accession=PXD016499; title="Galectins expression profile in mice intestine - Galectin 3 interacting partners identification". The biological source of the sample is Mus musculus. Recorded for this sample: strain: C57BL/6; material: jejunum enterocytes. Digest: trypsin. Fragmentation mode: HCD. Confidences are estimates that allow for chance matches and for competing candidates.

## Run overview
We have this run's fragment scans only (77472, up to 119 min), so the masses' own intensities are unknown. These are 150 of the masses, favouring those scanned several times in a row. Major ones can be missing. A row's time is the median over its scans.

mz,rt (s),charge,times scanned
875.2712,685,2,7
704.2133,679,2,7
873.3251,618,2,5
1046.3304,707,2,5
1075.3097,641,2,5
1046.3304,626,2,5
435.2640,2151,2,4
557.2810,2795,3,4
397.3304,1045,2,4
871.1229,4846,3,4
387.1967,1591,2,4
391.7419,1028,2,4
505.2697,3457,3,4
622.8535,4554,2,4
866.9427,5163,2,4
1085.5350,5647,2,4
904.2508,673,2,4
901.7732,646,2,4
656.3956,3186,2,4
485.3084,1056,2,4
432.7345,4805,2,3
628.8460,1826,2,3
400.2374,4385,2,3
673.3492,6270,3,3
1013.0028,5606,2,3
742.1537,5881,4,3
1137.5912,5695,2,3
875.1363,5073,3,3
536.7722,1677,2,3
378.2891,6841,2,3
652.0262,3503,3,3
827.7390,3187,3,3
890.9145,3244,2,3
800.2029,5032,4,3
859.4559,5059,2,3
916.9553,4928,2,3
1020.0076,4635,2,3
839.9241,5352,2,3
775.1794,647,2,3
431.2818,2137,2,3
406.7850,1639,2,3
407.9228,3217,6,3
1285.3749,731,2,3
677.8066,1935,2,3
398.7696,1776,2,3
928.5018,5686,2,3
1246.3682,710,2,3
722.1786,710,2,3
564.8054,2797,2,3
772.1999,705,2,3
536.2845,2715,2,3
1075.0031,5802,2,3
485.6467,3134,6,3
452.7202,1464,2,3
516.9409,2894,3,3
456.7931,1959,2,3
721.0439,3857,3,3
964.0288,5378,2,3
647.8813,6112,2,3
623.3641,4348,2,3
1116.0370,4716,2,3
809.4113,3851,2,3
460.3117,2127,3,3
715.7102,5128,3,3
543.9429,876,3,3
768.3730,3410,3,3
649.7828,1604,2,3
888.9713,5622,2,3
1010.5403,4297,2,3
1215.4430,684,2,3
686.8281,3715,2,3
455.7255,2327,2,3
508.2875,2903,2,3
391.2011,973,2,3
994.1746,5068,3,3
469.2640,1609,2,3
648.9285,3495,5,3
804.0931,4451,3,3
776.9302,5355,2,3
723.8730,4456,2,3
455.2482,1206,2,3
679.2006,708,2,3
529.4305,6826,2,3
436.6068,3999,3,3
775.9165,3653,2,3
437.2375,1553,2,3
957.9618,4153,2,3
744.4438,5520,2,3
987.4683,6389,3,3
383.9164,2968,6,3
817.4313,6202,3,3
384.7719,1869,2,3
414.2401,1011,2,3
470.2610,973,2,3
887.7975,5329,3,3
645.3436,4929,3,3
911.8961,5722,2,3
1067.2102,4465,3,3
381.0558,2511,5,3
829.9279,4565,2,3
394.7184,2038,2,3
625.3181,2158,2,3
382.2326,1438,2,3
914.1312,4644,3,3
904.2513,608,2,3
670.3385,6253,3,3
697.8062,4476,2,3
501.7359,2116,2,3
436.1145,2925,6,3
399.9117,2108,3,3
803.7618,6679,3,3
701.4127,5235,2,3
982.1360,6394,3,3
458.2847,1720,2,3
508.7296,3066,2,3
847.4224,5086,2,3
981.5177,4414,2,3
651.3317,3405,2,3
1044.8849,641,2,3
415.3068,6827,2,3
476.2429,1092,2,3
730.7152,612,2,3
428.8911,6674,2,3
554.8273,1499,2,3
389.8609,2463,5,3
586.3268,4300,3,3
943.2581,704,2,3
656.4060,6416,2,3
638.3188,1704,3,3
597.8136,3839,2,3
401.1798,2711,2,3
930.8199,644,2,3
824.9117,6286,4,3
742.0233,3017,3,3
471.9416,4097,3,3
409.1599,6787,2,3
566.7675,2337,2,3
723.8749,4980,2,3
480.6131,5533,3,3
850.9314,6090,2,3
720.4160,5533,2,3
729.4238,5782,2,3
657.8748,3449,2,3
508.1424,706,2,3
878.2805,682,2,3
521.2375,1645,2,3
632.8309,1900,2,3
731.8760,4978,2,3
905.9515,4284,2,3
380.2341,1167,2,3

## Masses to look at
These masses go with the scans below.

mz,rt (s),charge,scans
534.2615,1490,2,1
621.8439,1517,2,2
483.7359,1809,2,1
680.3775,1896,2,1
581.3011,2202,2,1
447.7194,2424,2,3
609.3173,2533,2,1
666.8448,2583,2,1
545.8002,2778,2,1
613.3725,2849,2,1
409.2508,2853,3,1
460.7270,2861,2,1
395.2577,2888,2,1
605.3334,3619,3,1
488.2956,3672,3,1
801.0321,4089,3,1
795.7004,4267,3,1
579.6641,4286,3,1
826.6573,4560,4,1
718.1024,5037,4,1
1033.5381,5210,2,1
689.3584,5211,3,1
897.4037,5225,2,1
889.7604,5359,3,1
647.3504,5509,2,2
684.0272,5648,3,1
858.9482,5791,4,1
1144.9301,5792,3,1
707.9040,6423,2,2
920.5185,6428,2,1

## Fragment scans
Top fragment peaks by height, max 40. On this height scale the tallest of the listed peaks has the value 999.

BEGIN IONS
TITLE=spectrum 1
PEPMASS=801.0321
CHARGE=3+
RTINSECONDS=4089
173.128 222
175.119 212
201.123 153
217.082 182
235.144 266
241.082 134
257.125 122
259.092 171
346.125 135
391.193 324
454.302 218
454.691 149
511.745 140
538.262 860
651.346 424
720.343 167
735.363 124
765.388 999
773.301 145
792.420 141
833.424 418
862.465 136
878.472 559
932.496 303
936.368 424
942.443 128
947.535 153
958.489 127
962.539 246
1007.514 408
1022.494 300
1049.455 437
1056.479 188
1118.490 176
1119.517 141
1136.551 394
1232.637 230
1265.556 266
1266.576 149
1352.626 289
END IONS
Suggested sequence: TVM(+15.99)AHGC(+57.02)YLSEEELNIFSER - near certain, 99%
What each peak is: {"a2+": 173.128, "y1+": 175.119, "b2+": 201.123, "SE internal": 217.082, "EE-H2O internal": 241.082, "EE internal": 259.092, "SEE internal": 346.125, "y3+": 391.193, "y4+": 538.262, "y5+": 651.346, "y6+": 765.388, "b7+": 773.301, "y7+": 878.472, "b8+": 936.368, "y8+": 1007.514, "b9+": 1049.455, "y9+": 1136.551, "y11+": 1352.626}
Another precursor seems to contribute: WRVENQENVSNLVIDDTELK, 3+, precursor 801.07. Ions: y6+ 720.343, y7+ 833.424, y8+ 932.496, b7+ 942.443, b8+ 1056.479

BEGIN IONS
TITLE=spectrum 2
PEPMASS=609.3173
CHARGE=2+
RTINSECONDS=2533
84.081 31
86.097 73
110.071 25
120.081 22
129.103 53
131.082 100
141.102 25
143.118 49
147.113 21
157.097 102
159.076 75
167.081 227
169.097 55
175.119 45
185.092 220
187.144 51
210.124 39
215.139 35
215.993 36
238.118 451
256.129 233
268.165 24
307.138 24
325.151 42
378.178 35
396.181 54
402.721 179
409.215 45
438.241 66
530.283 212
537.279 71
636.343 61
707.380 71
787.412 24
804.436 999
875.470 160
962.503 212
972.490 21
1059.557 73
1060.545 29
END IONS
Suggested sequence: SAPSAPAVQSFR - near certain, 99%
What each peak is: {"imm(F)": 120.081, "a2+": 131.082, "AP-CO internal": 141.102, "PS-CO internal": 157.097, "b2+": 159.076, "PS-H2O internal": 167.081, "AP internal": 169.097, "y1+": 175.119, "PS internal": 185.092, "b3-H2O+": 238.118, "b3+": 256.129, "PAV internal": 268.165, "b4-H2O+": 325.151, "y7++": 402.721, "y3+": 409.215, "y8++": 438.241, "y10++": 530.283, "y4+": 537.279, "y5+": 636.343, "y6+": 707.380, "y7-NH3+": 787.412, "y7+": 804.436, "y8+": 875.470, "y9+": 962.503, "y10+": 1059.557}

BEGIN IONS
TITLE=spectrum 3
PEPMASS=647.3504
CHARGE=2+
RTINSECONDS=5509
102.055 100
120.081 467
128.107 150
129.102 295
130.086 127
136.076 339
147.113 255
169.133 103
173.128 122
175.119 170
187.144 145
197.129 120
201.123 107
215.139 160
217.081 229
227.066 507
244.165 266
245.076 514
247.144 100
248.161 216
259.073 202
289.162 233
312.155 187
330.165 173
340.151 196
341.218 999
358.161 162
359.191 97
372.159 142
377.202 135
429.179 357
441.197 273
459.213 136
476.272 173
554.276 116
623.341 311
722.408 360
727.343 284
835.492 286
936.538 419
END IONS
Suggested sequence: EDLTIEVFVTK - toss-up, 40%; ELDTIEVFVTK - long shot, 35%
These differ by one swap of neighbours.
What each peak is for the leading candidate: {"a1+": 102.055, "imm(F)": 120.081, "y1-H2O+": 129.102, "y1-NH3+": 130.086, "y1+": 147.113, "VT-CO internal": 173.128, "LT-CO internal": 187.144, "LT-H2O internal": 197.129, "VT internal": 201.123, "LT internal": 215.139, "a2+": 217.081, "b2-H2O+": 227.066, "b2+": 245.076, "VF internal": 247.144, "y2+": 248.161, "a3+": 330.165, "b3-H2O+": 340.151, "b3+": 358.161, "b4-H2O+": 441.197, "b4+": 459.213, "y6+": 722.408, "y7+": 835.492, "y8+": 936.538}

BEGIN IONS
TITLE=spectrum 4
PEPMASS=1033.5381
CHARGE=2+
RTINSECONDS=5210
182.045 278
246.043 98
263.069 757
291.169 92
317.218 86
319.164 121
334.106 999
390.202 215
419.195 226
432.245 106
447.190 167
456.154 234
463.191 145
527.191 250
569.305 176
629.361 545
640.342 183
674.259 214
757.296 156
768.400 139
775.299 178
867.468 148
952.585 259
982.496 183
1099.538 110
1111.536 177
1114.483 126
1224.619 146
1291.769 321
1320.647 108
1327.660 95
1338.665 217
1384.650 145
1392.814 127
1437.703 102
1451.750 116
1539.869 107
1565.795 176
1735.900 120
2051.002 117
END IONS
Suggested sequence: (+42.01)-M(+15.99)EHAFTPLEPLLPTGNLK - very likely, 90%
What each peak is: {"b3+": 456.154, "b4-CH4SO+": 463.191, "b4+": 527.191, "y6+": 629.361, "b5+": 674.259, "b6-H2O+": 757.296, "b6+": 775.299, "y9+": 952.585, "b9+": 1114.483, "y12+": 1291.769, "y13+": 1392.814, "b12+": 1437.703, "y14+": 1539.869}

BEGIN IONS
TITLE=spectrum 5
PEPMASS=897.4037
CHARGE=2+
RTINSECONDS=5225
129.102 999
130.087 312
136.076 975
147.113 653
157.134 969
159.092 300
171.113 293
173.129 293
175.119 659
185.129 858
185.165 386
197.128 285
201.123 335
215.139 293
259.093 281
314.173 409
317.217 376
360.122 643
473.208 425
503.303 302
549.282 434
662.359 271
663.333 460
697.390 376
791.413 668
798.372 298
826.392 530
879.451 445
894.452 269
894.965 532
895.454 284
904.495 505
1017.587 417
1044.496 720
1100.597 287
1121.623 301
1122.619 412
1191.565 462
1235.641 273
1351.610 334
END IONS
Suggested sequence: ALEEC(+57.02)FFAYC(+57.02)WAVK - near certain, 99%
What each peak is: {"y1-H2O+": 129.102, "y1-NH3+": 130.087, "imm(Y)": 136.076, "y1+": 147.113, "a2+": 157.134, "imm(W)": 159.092, "AV internal": 171.113, "b2+": 185.129, "EE internal": 259.093, "b3+": 314.173, "y3+": 317.217, "y4+": 503.303, "y5+": 663.333, "y6+": 826.392, "y8+": 1044.496, "y9+": 1191.565, "y10+": 1351.610}

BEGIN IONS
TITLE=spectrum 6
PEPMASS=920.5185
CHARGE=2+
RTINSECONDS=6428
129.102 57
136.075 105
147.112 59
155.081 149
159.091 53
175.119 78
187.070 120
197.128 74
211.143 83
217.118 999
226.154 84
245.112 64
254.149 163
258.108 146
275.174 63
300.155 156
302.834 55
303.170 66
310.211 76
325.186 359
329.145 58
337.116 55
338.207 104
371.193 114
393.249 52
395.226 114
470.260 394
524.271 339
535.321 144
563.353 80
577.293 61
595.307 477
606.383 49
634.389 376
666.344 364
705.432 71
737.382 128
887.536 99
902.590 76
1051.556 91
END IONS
Suggested sequence: (-17.03)-QILGEAAAPVQPLVPGVPT - very likely, 90%
What each peak is: {"PG internal": 155.081, "GE internal": 187.070, "a2+": 197.128, "PL internal": 211.143, "y2+": 217.118, "VPG internal": 254.149, "GEA internal": 258.108, "LGE internal": 300.155, "a3+": 310.211, "PVQ internal": 325.186, "GEAA internal": 329.145, "b3+": 338.207, "LGEA internal": 371.193, "b4+": 395.226, "y5+": 470.260, "b5+": 524.271, "PVQPL internal": 535.321, "PLVPGV internal": 563.353, "b6-H2O+": 577.293, "b6+": 595.307, "PVQPLV internal": 634.389, "b7+": 666.344, "b8+": 737.382}

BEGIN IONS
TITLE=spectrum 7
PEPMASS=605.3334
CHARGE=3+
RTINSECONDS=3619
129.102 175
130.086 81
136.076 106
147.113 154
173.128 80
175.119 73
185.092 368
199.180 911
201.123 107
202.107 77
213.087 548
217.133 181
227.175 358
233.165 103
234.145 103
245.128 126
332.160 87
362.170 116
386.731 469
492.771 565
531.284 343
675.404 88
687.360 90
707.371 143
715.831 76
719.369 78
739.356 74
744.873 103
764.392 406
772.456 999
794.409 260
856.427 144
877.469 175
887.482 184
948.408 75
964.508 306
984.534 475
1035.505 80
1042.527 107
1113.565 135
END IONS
Suggested sequence: LIVDFLASVHNTDNKK - near certain, 99%
What each peak is: {"y1-H2O+": 129.102, "y1-NH3+": 130.086, "y1+": 147.113, "a2+": 199.180, "b2+": 227.175, "VDF internal": 362.170, "y12++": 687.360, "y6+": 719.369, "y13++": 744.873, "b7+": 772.456, "y14++": 794.409, "y7+": 856.427, "y9+": 1042.527, "y10+": 1113.565}
Another precursor seems to contribute: FPSLGPYNVSK, 2+, precursor 604.82. Ions: y2+ 234.145, b2+ 245.128, b3+ 332.160, y6+ 707.371, y7+ 764.392, y9+ 964.508

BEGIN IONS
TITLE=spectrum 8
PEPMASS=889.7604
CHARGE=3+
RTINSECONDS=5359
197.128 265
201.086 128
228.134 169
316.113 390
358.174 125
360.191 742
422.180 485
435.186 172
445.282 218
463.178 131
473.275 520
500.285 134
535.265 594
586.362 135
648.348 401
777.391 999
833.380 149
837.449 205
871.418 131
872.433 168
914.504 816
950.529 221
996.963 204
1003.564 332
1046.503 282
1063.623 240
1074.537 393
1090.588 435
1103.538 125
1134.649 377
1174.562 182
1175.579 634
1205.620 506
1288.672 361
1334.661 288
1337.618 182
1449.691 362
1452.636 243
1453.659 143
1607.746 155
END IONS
Suggested sequence: AEDFIVDVINVDYGMEDKNPIDR - very likely, 90%
What each peak is: {"b2+": 201.086, "b3+": 316.113, "a4+": 435.186, "b4+": 463.178, "y4+": 500.285, "y14++": 833.380, "b8-H2O+": 871.418, "y17++": 996.963, "y18++": 1046.503, "y10+": 1174.562, "y11+": 1337.618, "y12+": 1452.636}

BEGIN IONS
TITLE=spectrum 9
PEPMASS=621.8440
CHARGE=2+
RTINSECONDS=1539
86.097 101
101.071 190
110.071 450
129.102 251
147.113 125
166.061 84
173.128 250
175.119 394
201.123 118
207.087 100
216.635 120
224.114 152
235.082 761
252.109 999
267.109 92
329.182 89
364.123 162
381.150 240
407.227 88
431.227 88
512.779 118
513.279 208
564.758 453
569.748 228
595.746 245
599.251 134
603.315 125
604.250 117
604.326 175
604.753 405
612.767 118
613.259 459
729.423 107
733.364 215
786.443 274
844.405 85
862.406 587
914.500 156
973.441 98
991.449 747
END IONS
Suggested sequence: SLQQGPESLRK - near certain, 99%
What each peak is: {"imm(L/I)": 86.097, "imm(Q)": 101.071, "y1-H2O+": 129.102, "y1+": 147.113, "a2+": 173.128, "b2+": 201.123, "b3+": 329.182, "y9-H2O++": 512.779, "y6+": 729.423, "y7+": 786.443, "y8+": 914.500}

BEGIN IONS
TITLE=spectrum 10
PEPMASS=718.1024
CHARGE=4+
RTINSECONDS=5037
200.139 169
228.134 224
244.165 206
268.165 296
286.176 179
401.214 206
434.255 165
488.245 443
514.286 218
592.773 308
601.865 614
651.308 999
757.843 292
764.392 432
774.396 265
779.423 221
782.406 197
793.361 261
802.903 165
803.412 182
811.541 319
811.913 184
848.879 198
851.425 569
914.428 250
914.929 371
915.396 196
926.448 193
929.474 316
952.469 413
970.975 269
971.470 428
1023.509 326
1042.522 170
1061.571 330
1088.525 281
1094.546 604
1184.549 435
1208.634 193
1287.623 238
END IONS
Suggested sequence: TIEDDLVSALVQAGC(+57.02)IPENHGTDMRK - toss-up, 60%
What each peak is: {"y3+": 434.255, "y10++": 592.773, "y13++": 757.843, "y14++": 793.361, "y15-NH3++": 848.879, "b9-H2O+": 926.448, "y10+": 1184.549}

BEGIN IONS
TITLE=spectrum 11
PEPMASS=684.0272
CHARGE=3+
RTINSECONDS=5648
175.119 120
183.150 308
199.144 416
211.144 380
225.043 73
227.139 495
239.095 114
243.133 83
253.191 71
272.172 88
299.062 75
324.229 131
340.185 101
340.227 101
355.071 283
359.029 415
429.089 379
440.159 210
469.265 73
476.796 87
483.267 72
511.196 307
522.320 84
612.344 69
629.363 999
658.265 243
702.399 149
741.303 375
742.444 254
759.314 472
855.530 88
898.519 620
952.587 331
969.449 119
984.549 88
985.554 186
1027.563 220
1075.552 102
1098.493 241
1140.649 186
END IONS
Against scan 4, the neutral mass is about 16.00 Da lighter. Recurring here: scan 4's y6+ and y9+. Shifted by that mass: that scan's b3+ to 440.159, b4+ to 511.196, b5+ to 658.265, b6+ to 759.314, b9+ to 1098.493.
Suggested sequence: (+42.01)-MEHAFTPLEPLLPTGNLK - near certain, 99%
What each peak is: {"PL-CO internal": 183.150, "PL internal": 211.144, "LE internal": 243.133, "PLL internal": 324.229, "PLE internal": 340.185, "b3+": 440.159, "y9++": 476.796, "b4+": 511.196, "y6+": 629.363, "b5+": 658.265, "b6-H2O+": 741.303, "y7+": 742.444, "b6+": 759.314, "y8+": 855.530, "y9+": 952.587, "b8+": 969.449, "b9+": 1098.493}

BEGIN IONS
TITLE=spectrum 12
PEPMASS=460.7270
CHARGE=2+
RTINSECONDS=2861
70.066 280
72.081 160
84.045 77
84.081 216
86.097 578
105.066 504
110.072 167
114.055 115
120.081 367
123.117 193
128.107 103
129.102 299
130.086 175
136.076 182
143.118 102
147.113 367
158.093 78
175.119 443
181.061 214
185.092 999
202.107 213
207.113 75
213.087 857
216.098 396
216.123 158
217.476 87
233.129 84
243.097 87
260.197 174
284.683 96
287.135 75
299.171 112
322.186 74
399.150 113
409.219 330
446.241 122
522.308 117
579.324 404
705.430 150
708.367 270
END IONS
Suggested sequence: (+26.02)-ADEGISFR - very likely, 85%
What each peak is: {"a1+": 70.066, "imm(E-H2O)": 84.045, "imm(L/I)": 86.097, "imm(F)": 120.081, "y1-NH3+": 158.093, "y1+": 175.119, "a2+": 185.092, "b2+": 213.087, "y2+": 322.186, "b4+": 399.150, "y3+": 409.219, "y4+": 522.308, "y5+": 579.324, "y6+": 708.367}

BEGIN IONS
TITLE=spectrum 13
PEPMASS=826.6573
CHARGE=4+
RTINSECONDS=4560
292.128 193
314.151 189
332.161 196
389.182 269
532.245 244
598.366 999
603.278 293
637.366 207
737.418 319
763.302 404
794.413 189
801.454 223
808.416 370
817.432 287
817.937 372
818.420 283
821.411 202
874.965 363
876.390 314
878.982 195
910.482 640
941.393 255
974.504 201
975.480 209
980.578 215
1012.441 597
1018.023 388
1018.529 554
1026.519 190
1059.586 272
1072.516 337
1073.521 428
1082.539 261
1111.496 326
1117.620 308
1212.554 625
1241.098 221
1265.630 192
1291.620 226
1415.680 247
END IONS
Suggested sequence: GFSFVAITSDDESQAM(+15.99)QTVGVHSIVQQLHR - very likely, 90%
What each peak is: {"b3+": 292.128, "y11++": 637.366, "y13++": 737.418, "y14++": 801.454, "y15++": 874.965, "b9+": 910.482, "y17++": 974.504, "y8+": 980.578, "y18++": 1018.023, "y18++ isotope": 1018.529, "y19++": 1082.539, "y9+": 1117.620, "y22++": 1241.098, "y23++": 1291.620}

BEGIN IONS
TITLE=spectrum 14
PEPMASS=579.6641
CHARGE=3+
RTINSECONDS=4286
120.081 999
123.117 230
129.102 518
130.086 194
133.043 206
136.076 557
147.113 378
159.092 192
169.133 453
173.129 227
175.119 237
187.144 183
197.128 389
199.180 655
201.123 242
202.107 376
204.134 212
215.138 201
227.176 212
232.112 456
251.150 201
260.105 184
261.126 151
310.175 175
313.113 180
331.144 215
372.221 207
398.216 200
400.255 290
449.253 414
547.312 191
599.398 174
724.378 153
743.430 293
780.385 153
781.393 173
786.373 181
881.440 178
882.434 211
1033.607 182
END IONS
Suggested sequence: LLC(+57.02)VAFSTFVAKPVGK - very likely, 90%
What each peak is: {"imm(F)": 120.081, "y1-H2O+": 129.102, "y1-NH3+": 130.086, "imm(C(cam))": 133.043, "y1+": 147.113, "a2+": 199.180, "y2+": 204.134, "b2+": 227.176, "C(+57.02)VA internal": 331.144, "y4+": 400.255, "y10+": 1033.607}

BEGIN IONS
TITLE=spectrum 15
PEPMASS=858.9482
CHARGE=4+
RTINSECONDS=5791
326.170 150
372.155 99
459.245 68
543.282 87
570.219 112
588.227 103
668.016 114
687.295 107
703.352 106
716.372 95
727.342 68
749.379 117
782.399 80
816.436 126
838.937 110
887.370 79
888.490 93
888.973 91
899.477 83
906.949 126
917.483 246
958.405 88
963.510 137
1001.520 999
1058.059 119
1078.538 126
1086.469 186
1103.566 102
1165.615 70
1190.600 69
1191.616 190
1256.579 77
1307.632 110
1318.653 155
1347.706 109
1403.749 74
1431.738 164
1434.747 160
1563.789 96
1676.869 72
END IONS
Suggested sequence: SYRPAQLTWSQLPEVLESGVLDTLSTEERK - near certain, 99%
What each peak is: {"PEV internal": 326.170, "b8++": 459.245, "y18+++": 668.016, "b6+": 703.352, "b12++": 716.372, "y6+": 749.379, "y14++": 782.399, "b7+": 816.436, "y15++": 838.937, "b8-H2O+": 899.477, "b8+": 917.483, "y8+": 963.510, "y18++": 1001.520, "y19++": 1058.059, "y9+": 1078.538, "b9+": 1103.566, "y21++": 1165.615, "b10+": 1190.600, "y10+": 1191.616, "b11+": 1318.653, "y12+": 1347.706, "a12+": 1403.749, "b12+": 1431.738, "y13+": 1434.747, "y14+": 1563.789, "y15+": 1676.869}

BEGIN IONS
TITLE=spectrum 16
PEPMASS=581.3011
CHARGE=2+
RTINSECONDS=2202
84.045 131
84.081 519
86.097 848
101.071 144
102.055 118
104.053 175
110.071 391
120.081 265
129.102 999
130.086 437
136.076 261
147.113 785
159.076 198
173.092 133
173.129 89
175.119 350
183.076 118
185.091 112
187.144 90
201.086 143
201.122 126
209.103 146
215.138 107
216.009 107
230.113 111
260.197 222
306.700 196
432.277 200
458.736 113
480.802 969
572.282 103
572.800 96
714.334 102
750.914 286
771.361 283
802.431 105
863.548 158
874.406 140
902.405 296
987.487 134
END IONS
Suggested sequence: ARDEIEGMIK - likely, 80%
What each peak is: {"imm(E-H2O)": 84.045, "imm(K-NH3)": 84.081, "imm(L/I)": 86.097, "imm(E)": 102.055, "imm(M)": 104.053, "y1-H2O+": 129.102, "y1-NH3+": 130.086, "y1+": 147.113, "y2+": 260.197, "b6+": 714.334, "b7+": 771.361, "a8+": 874.406, "b8+": 902.405}

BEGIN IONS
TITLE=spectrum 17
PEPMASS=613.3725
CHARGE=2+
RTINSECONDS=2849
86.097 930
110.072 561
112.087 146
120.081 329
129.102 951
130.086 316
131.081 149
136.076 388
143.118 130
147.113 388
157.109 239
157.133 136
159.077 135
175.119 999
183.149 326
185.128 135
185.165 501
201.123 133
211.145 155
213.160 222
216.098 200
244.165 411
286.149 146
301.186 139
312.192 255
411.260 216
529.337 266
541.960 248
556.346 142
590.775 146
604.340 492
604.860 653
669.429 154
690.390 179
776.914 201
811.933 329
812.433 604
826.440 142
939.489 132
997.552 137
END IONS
Suggested sequence: RELAQVLLQR - very likely, 90%
What each peak is: {"imm(L/I)": 86.097, "imm(R-NH3)": 112.087, "y1-H2O+": 157.109, "y1+": 175.119, "b2+": 286.149, "y4+": 529.337, "precursor-NH3++": 604.860}
Another precursor seems to contribute: SAGIKVIMVTGDHPITAK, 3+, precursor 613.34. Ions: y1+ 147.113, b2+ 159.077, b3+ 216.098, b6+ 556.346, b7+ 669.429, y9+ 939.489

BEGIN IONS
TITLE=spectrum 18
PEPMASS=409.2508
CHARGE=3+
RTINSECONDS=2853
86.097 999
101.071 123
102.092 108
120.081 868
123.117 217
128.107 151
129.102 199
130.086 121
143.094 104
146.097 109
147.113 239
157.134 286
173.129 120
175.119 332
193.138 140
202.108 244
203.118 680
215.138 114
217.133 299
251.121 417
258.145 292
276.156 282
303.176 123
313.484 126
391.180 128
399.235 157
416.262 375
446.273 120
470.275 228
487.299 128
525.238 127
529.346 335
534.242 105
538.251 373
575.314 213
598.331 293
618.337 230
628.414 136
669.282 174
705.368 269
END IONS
Suggested sequence: RELAQVLLQR - near certain, 99%
What each peak is: {"imm(L/I)": 86.097, "imm(Q)": 101.071, "y1+": 175.119, "y2+": 303.176, "b3+": 399.235, "y3+": 416.262, "b4+": 470.275, "y4+": 529.346, "b5+": 598.331, "y5+": 628.414}

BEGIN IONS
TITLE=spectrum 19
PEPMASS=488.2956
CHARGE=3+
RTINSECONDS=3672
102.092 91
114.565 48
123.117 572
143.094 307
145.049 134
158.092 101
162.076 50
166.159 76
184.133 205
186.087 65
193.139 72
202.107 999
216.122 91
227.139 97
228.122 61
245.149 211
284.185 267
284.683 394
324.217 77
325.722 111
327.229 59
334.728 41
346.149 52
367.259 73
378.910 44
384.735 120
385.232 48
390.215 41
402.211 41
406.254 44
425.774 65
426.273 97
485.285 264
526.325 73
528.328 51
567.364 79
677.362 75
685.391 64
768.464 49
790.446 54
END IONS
Suggested sequence: LQPIVNLLPDKGR - toss-up, 60%
What each peak is: {"y1-NH3+": 158.092, "y6+": 685.391}

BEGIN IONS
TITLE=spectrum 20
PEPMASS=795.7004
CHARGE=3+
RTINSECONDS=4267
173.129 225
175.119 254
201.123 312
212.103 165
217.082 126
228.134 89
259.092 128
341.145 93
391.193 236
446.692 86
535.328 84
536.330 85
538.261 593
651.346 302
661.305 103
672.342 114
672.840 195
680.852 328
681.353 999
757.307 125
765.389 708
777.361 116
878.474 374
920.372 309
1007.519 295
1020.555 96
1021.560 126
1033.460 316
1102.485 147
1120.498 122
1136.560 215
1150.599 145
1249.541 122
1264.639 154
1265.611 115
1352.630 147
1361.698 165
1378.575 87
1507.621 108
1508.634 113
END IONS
Relative to scan 1, the neutral mass is about 16.00 Da lighter. The peaks in common include scan 1's y3+, y4+, y5+, y6+, y7+, y8+, y9+ and y11+. Shifted by that mass: that scan's b7+ to 757.307, b8+ to 920.372, b9+ to 1033.460.
Suggested sequence: TVMAHGC(+57.02)YLSEEELNIFSER - near certain, 99%
What each peak is: {"a2+": 173.129, "y1+": 175.119, "b2+": 201.123, "SE internal": 217.082, "LN internal": 228.134, "EE internal": 259.092, "y3+": 391.193, "y4+": 538.261, "y5+": 651.346, "b7+": 757.307, "y6+": 765.389, "y7+": 878.474, "b8+": 920.372, "y8+": 1007.519, "b9+": 1033.460, "b10-H2O+": 1102.485, "b10+": 1120.498, "y9+": 1136.560, "b11+": 1249.541, "y10+": 1265.611, "y11+": 1352.630, "b12+": 1378.575, "b13+": 1507.621, "b13+ isotope": 1508.634}

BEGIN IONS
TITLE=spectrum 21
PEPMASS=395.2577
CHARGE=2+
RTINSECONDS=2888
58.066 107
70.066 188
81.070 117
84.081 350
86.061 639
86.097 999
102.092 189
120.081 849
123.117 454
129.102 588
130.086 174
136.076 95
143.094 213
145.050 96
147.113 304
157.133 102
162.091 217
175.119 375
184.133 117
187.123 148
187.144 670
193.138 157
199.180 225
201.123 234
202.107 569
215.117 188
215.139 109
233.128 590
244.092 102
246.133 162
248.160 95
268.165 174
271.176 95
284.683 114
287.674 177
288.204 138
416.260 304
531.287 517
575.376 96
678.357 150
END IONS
Suggested sequence: no peptide assigned

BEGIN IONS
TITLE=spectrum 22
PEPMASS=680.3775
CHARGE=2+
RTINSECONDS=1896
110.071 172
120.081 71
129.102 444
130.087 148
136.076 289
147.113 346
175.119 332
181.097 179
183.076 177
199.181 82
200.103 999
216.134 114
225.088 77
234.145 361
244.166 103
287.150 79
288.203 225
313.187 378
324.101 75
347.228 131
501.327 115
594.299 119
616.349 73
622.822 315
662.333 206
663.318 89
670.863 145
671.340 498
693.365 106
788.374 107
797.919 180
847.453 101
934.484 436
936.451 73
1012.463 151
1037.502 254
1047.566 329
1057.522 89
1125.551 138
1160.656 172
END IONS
Suggested sequence: AQIISTDENKIK - very likely, 90%
What each peak is: {"y1-H2O+": 129.102, "y1-NH3+": 130.087, "y1+": 147.113, "b2-NH3+": 183.076, "b2+": 200.103, "b3+": 313.187, "y7+": 847.453, "y8+": 934.484, "y9+": 1047.566, "y10+": 1160.656}

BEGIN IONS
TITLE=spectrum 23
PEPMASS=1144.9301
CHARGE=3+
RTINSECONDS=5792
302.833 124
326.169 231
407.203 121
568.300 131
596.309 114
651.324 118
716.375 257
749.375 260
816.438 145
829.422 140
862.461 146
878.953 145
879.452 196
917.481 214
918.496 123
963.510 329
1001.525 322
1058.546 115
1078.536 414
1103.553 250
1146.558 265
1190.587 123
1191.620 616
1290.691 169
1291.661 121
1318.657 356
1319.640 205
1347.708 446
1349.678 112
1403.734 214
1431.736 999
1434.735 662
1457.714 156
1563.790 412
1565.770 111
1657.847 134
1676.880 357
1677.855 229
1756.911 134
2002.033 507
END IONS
Same neutral mass as scan 15, at another charge and at about the same time. The peaks in common include scan 15's y8+, y9+, y10+, y12+, y13+, y14+, y15+ and y18++.
Suggested sequence: SYRPAQLTWSQLPEVLESGVLDTLSTEERK - near certain, 99%
What each peak is: {"PEV internal": 326.169, "b3+": 407.203, "PEVLE internal": 568.300, "y10++": 596.309, "b11-NH3++": 651.324, "b12++": 716.375, "y6+": 749.375, "b7+": 816.438, "b14++": 829.422, "y7+": 862.461, "b15++": 878.953, "y16-H2O++": 879.452, "b8+": 917.481, "y8+": 963.510, "y18++": 1001.525, "y9+": 1078.536, "b9+": 1103.553, "b10+": 1190.587, "y10+": 1191.620, "y11+": 1290.691, "b11+": 1318.657, "y12+": 1347.708, "a12+": 1403.734, "b12+": 1431.736, "y13+": 1434.735, "y14+": 1563.790, "b28++": 1565.770, "b14+": 1657.847, "y15+": 1676.880, "b15+": 1756.911, "y18+": 2002.033}

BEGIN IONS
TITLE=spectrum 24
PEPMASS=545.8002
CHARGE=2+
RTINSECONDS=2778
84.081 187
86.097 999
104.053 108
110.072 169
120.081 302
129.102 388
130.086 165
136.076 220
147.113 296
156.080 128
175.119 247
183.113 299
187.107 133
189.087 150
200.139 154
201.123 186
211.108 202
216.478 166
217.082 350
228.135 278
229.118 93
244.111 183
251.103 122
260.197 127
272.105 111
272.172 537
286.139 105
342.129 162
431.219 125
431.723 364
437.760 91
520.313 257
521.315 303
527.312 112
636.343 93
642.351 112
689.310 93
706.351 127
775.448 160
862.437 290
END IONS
Suggested sequence: SEVDMLKIR - very likely, 90%
What each peak is: {"imm(K-NH3)": 84.081, "imm(L/I)": 86.097, "imm(M)": 104.053, "y1+": 175.119, "a2+": 189.087, "b2+": 217.082, "y7++": 437.760, "y6+": 775.448}

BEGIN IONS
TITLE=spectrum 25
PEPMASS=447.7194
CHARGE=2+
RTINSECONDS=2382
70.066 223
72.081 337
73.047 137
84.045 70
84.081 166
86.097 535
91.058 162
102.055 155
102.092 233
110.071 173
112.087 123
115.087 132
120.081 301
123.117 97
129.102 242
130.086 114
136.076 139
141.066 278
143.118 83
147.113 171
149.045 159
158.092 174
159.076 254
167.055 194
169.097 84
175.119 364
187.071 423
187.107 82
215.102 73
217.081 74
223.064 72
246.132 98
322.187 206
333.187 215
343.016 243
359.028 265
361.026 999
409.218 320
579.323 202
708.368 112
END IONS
Relative to scan 12, this peptide measures about 26.02 Da lighter. Recurring here: that scan's y1+, y2+, y3+, y5+ and y6+. Shifted by that mass: scan 12's b2+ to 187.071.
Suggested sequence: ADEGISFR - near certain, 99%
What each peak is: {"imm(E-H2O)": 84.045, "imm(L/I)": 86.097, "imm(E)": 102.055, "imm(R-NH3)": 112.087, "imm(F)": 120.081, "y1-NH3+": 158.092, "a2+": 159.076, "y1+": 175.119, "b2+": 187.071, "y2+": 322.187, "y3+": 409.218, "y5+": 579.323, "y6+": 708.368}

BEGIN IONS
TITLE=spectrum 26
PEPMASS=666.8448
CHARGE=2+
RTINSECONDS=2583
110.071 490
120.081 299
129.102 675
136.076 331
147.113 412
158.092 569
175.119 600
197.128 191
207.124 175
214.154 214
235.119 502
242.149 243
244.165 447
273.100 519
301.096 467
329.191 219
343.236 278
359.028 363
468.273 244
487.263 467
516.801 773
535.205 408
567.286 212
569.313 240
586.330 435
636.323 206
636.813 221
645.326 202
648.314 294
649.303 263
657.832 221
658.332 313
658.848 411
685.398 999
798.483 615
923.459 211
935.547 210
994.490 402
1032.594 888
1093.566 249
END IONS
Suggested sequence: (+26.02)-NC(+57.02)PHIVVGTPGR - very likely, 90%
What each peak is: {"imm(H)": 110.071, "y1-NH3+": 158.092, "y1+": 175.119, "PH-CO internal": 207.124, "PH internal": 235.119, "a2+": 273.100, "b2+": 301.096, "y3+": 329.191, "y9++": 468.273, "y5+": 487.263, "y10++": 516.801, "b4+": 535.205, "y6+": 586.330, "precursor-NH3++": 658.332, "y7+": 685.398, "y8+": 798.483, "y9+": 935.547, "y10+": 1032.594}

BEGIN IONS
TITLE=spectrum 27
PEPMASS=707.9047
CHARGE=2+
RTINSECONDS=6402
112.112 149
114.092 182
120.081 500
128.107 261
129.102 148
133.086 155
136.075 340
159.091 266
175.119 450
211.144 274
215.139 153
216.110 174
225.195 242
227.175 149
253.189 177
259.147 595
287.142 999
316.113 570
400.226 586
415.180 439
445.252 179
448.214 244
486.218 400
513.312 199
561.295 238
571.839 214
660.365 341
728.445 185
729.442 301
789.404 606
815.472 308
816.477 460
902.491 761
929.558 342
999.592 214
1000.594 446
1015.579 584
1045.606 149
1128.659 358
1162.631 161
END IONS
Suggested sequence: LLM(+15.99)ALLEKSAVPN - toss-up, 40%; KVPC(+57.02)VGLSIGVER picked at isotope +1 - long shot, 15%
Different peptides fit this precursor.
What each peak is for the leading candidate: {"b2+": 227.175, "y4+": 400.226, "b4+": 445.252, "b9+": 1015.579}

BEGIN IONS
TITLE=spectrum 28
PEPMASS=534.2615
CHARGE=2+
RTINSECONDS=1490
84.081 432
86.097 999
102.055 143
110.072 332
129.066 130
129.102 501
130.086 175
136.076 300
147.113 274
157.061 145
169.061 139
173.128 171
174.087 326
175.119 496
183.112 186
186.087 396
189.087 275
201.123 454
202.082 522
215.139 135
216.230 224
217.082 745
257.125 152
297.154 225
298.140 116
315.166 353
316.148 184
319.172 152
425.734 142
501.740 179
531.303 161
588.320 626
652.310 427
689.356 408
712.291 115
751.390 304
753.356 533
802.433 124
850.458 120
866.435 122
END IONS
Suggested sequence: NSLTGSSVM(+15.99)R - very likely, 90%
What each peak is: {"imm(L/I)": 86.097, "a2+": 174.087, "y1+": 175.119, "b2+": 202.082, "b3-H2O+": 297.154, "b3-NH3+": 298.140, "b3+": 315.166, "y6+": 652.310, "y7-CH4SO+": 689.356, "y7+": 753.356, "y8+": 866.435}

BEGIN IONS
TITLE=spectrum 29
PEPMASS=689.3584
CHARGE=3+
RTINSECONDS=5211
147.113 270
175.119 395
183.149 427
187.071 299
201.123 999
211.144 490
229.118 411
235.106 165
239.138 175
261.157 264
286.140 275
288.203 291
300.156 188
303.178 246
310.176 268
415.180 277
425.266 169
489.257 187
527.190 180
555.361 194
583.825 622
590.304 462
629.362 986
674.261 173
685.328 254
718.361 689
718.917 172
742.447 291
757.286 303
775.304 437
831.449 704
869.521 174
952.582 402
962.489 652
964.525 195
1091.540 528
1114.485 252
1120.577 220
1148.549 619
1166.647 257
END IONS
Same neutral mass as scan 4, at another charge and at about the same time. Shared peaks include that scan's b4+, b5+, b6+, b9+, y6+ and y9+.
Suggested sequence: (+42.01)-M(+15.99)EHAFTPLEPLLPTGNLK - very likely, 90%
What each peak is: {"y1+": 147.113, "b4+": 527.190, "y6+": 629.362, "b5+": 674.261, "y7+": 742.447, "b6+": 775.304, "y9+": 952.582, "b9+": 1114.485}

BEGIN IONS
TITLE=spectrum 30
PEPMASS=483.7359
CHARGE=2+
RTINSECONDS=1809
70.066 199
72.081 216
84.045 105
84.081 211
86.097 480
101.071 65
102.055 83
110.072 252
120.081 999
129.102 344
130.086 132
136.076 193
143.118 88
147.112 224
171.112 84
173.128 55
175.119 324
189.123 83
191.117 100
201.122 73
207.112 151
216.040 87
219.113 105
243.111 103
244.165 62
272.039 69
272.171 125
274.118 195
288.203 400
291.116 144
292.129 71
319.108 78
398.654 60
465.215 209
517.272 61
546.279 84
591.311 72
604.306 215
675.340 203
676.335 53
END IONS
Suggested sequence: GSFASNDIR - near certain, 99%
What each peak is: {"imm(L/I)": 86.097, "imm(F)": 120.081, "y1+": 175.119, "FA-CO internal": 191.117, "FA internal": 219.113, "b3-H2O+": 274.118, "y2+": 288.203, "b3+": 292.129, "y4+": 517.272, "y5+": 604.306, "y6+": 675.340}

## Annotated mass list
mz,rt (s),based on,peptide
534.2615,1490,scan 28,NSLTGSSVM(+15.99)R
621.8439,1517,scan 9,SLQQGPESLRK
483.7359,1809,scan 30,GSFASNDIR
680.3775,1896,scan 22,AQIISTDENKIK
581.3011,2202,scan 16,ARDEIEGMIK (uncertain)
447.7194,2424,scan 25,ADEGISFR
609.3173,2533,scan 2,SAPSAPAVQSFR
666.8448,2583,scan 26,(+26.02)-NC(+57.02)PHIVVGTPGR
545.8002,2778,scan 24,SEVDMLKIR
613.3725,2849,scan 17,RELAQVLLQR
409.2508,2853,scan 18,RELAQVLLQR
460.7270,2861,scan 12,(+26.02)-ADEGISFR
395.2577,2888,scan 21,no label
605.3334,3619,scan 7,LIVDFLASVHNTDNKK
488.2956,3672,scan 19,LQPIVNLLPDKGR (uncertain)
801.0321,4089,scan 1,TVM(+15.99)AHGC(+57.02)YLSEEELNIFSER
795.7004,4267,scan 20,TVMAHGC(+57.02)YLSEEELNIFSER
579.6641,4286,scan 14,LLC(+57.02)VAFSTFVAKPVGK
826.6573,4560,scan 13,GFSFVAITSDDESQAM(+15.99)QTVGVHSIVQQLHR
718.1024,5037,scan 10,TIEDDLVSALVQAGC(+57.02)IPENHGTDMRK (uncertain)
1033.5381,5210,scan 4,(+42.01)-M(+15.99)EHAFTPLEPLLPTGNLK
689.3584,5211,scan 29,(+42.01)-M(+15.99)EHAFTPLEPLLPTGNLK
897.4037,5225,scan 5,ALEEC(+57.02)FFAYC(+57.02)WAVK
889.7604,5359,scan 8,AEDFIVDVINVDYGMEDKNPIDR
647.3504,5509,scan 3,EDLTIEVFVTK (only a guess)
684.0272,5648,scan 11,(+42.01)-MEHAFTPLEPLLPTGNLK
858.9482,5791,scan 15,SYRPAQLTWSQLPEVLESGVLDTLSTEERK
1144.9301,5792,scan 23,SYRPAQLTWSQLPEVLESGVLDTLSTEERK
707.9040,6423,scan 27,LLM(+15.99)ALLEKSAVPN (only a guess)
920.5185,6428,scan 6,(-17.03)-QILGEAAAPVQPLVPGVPT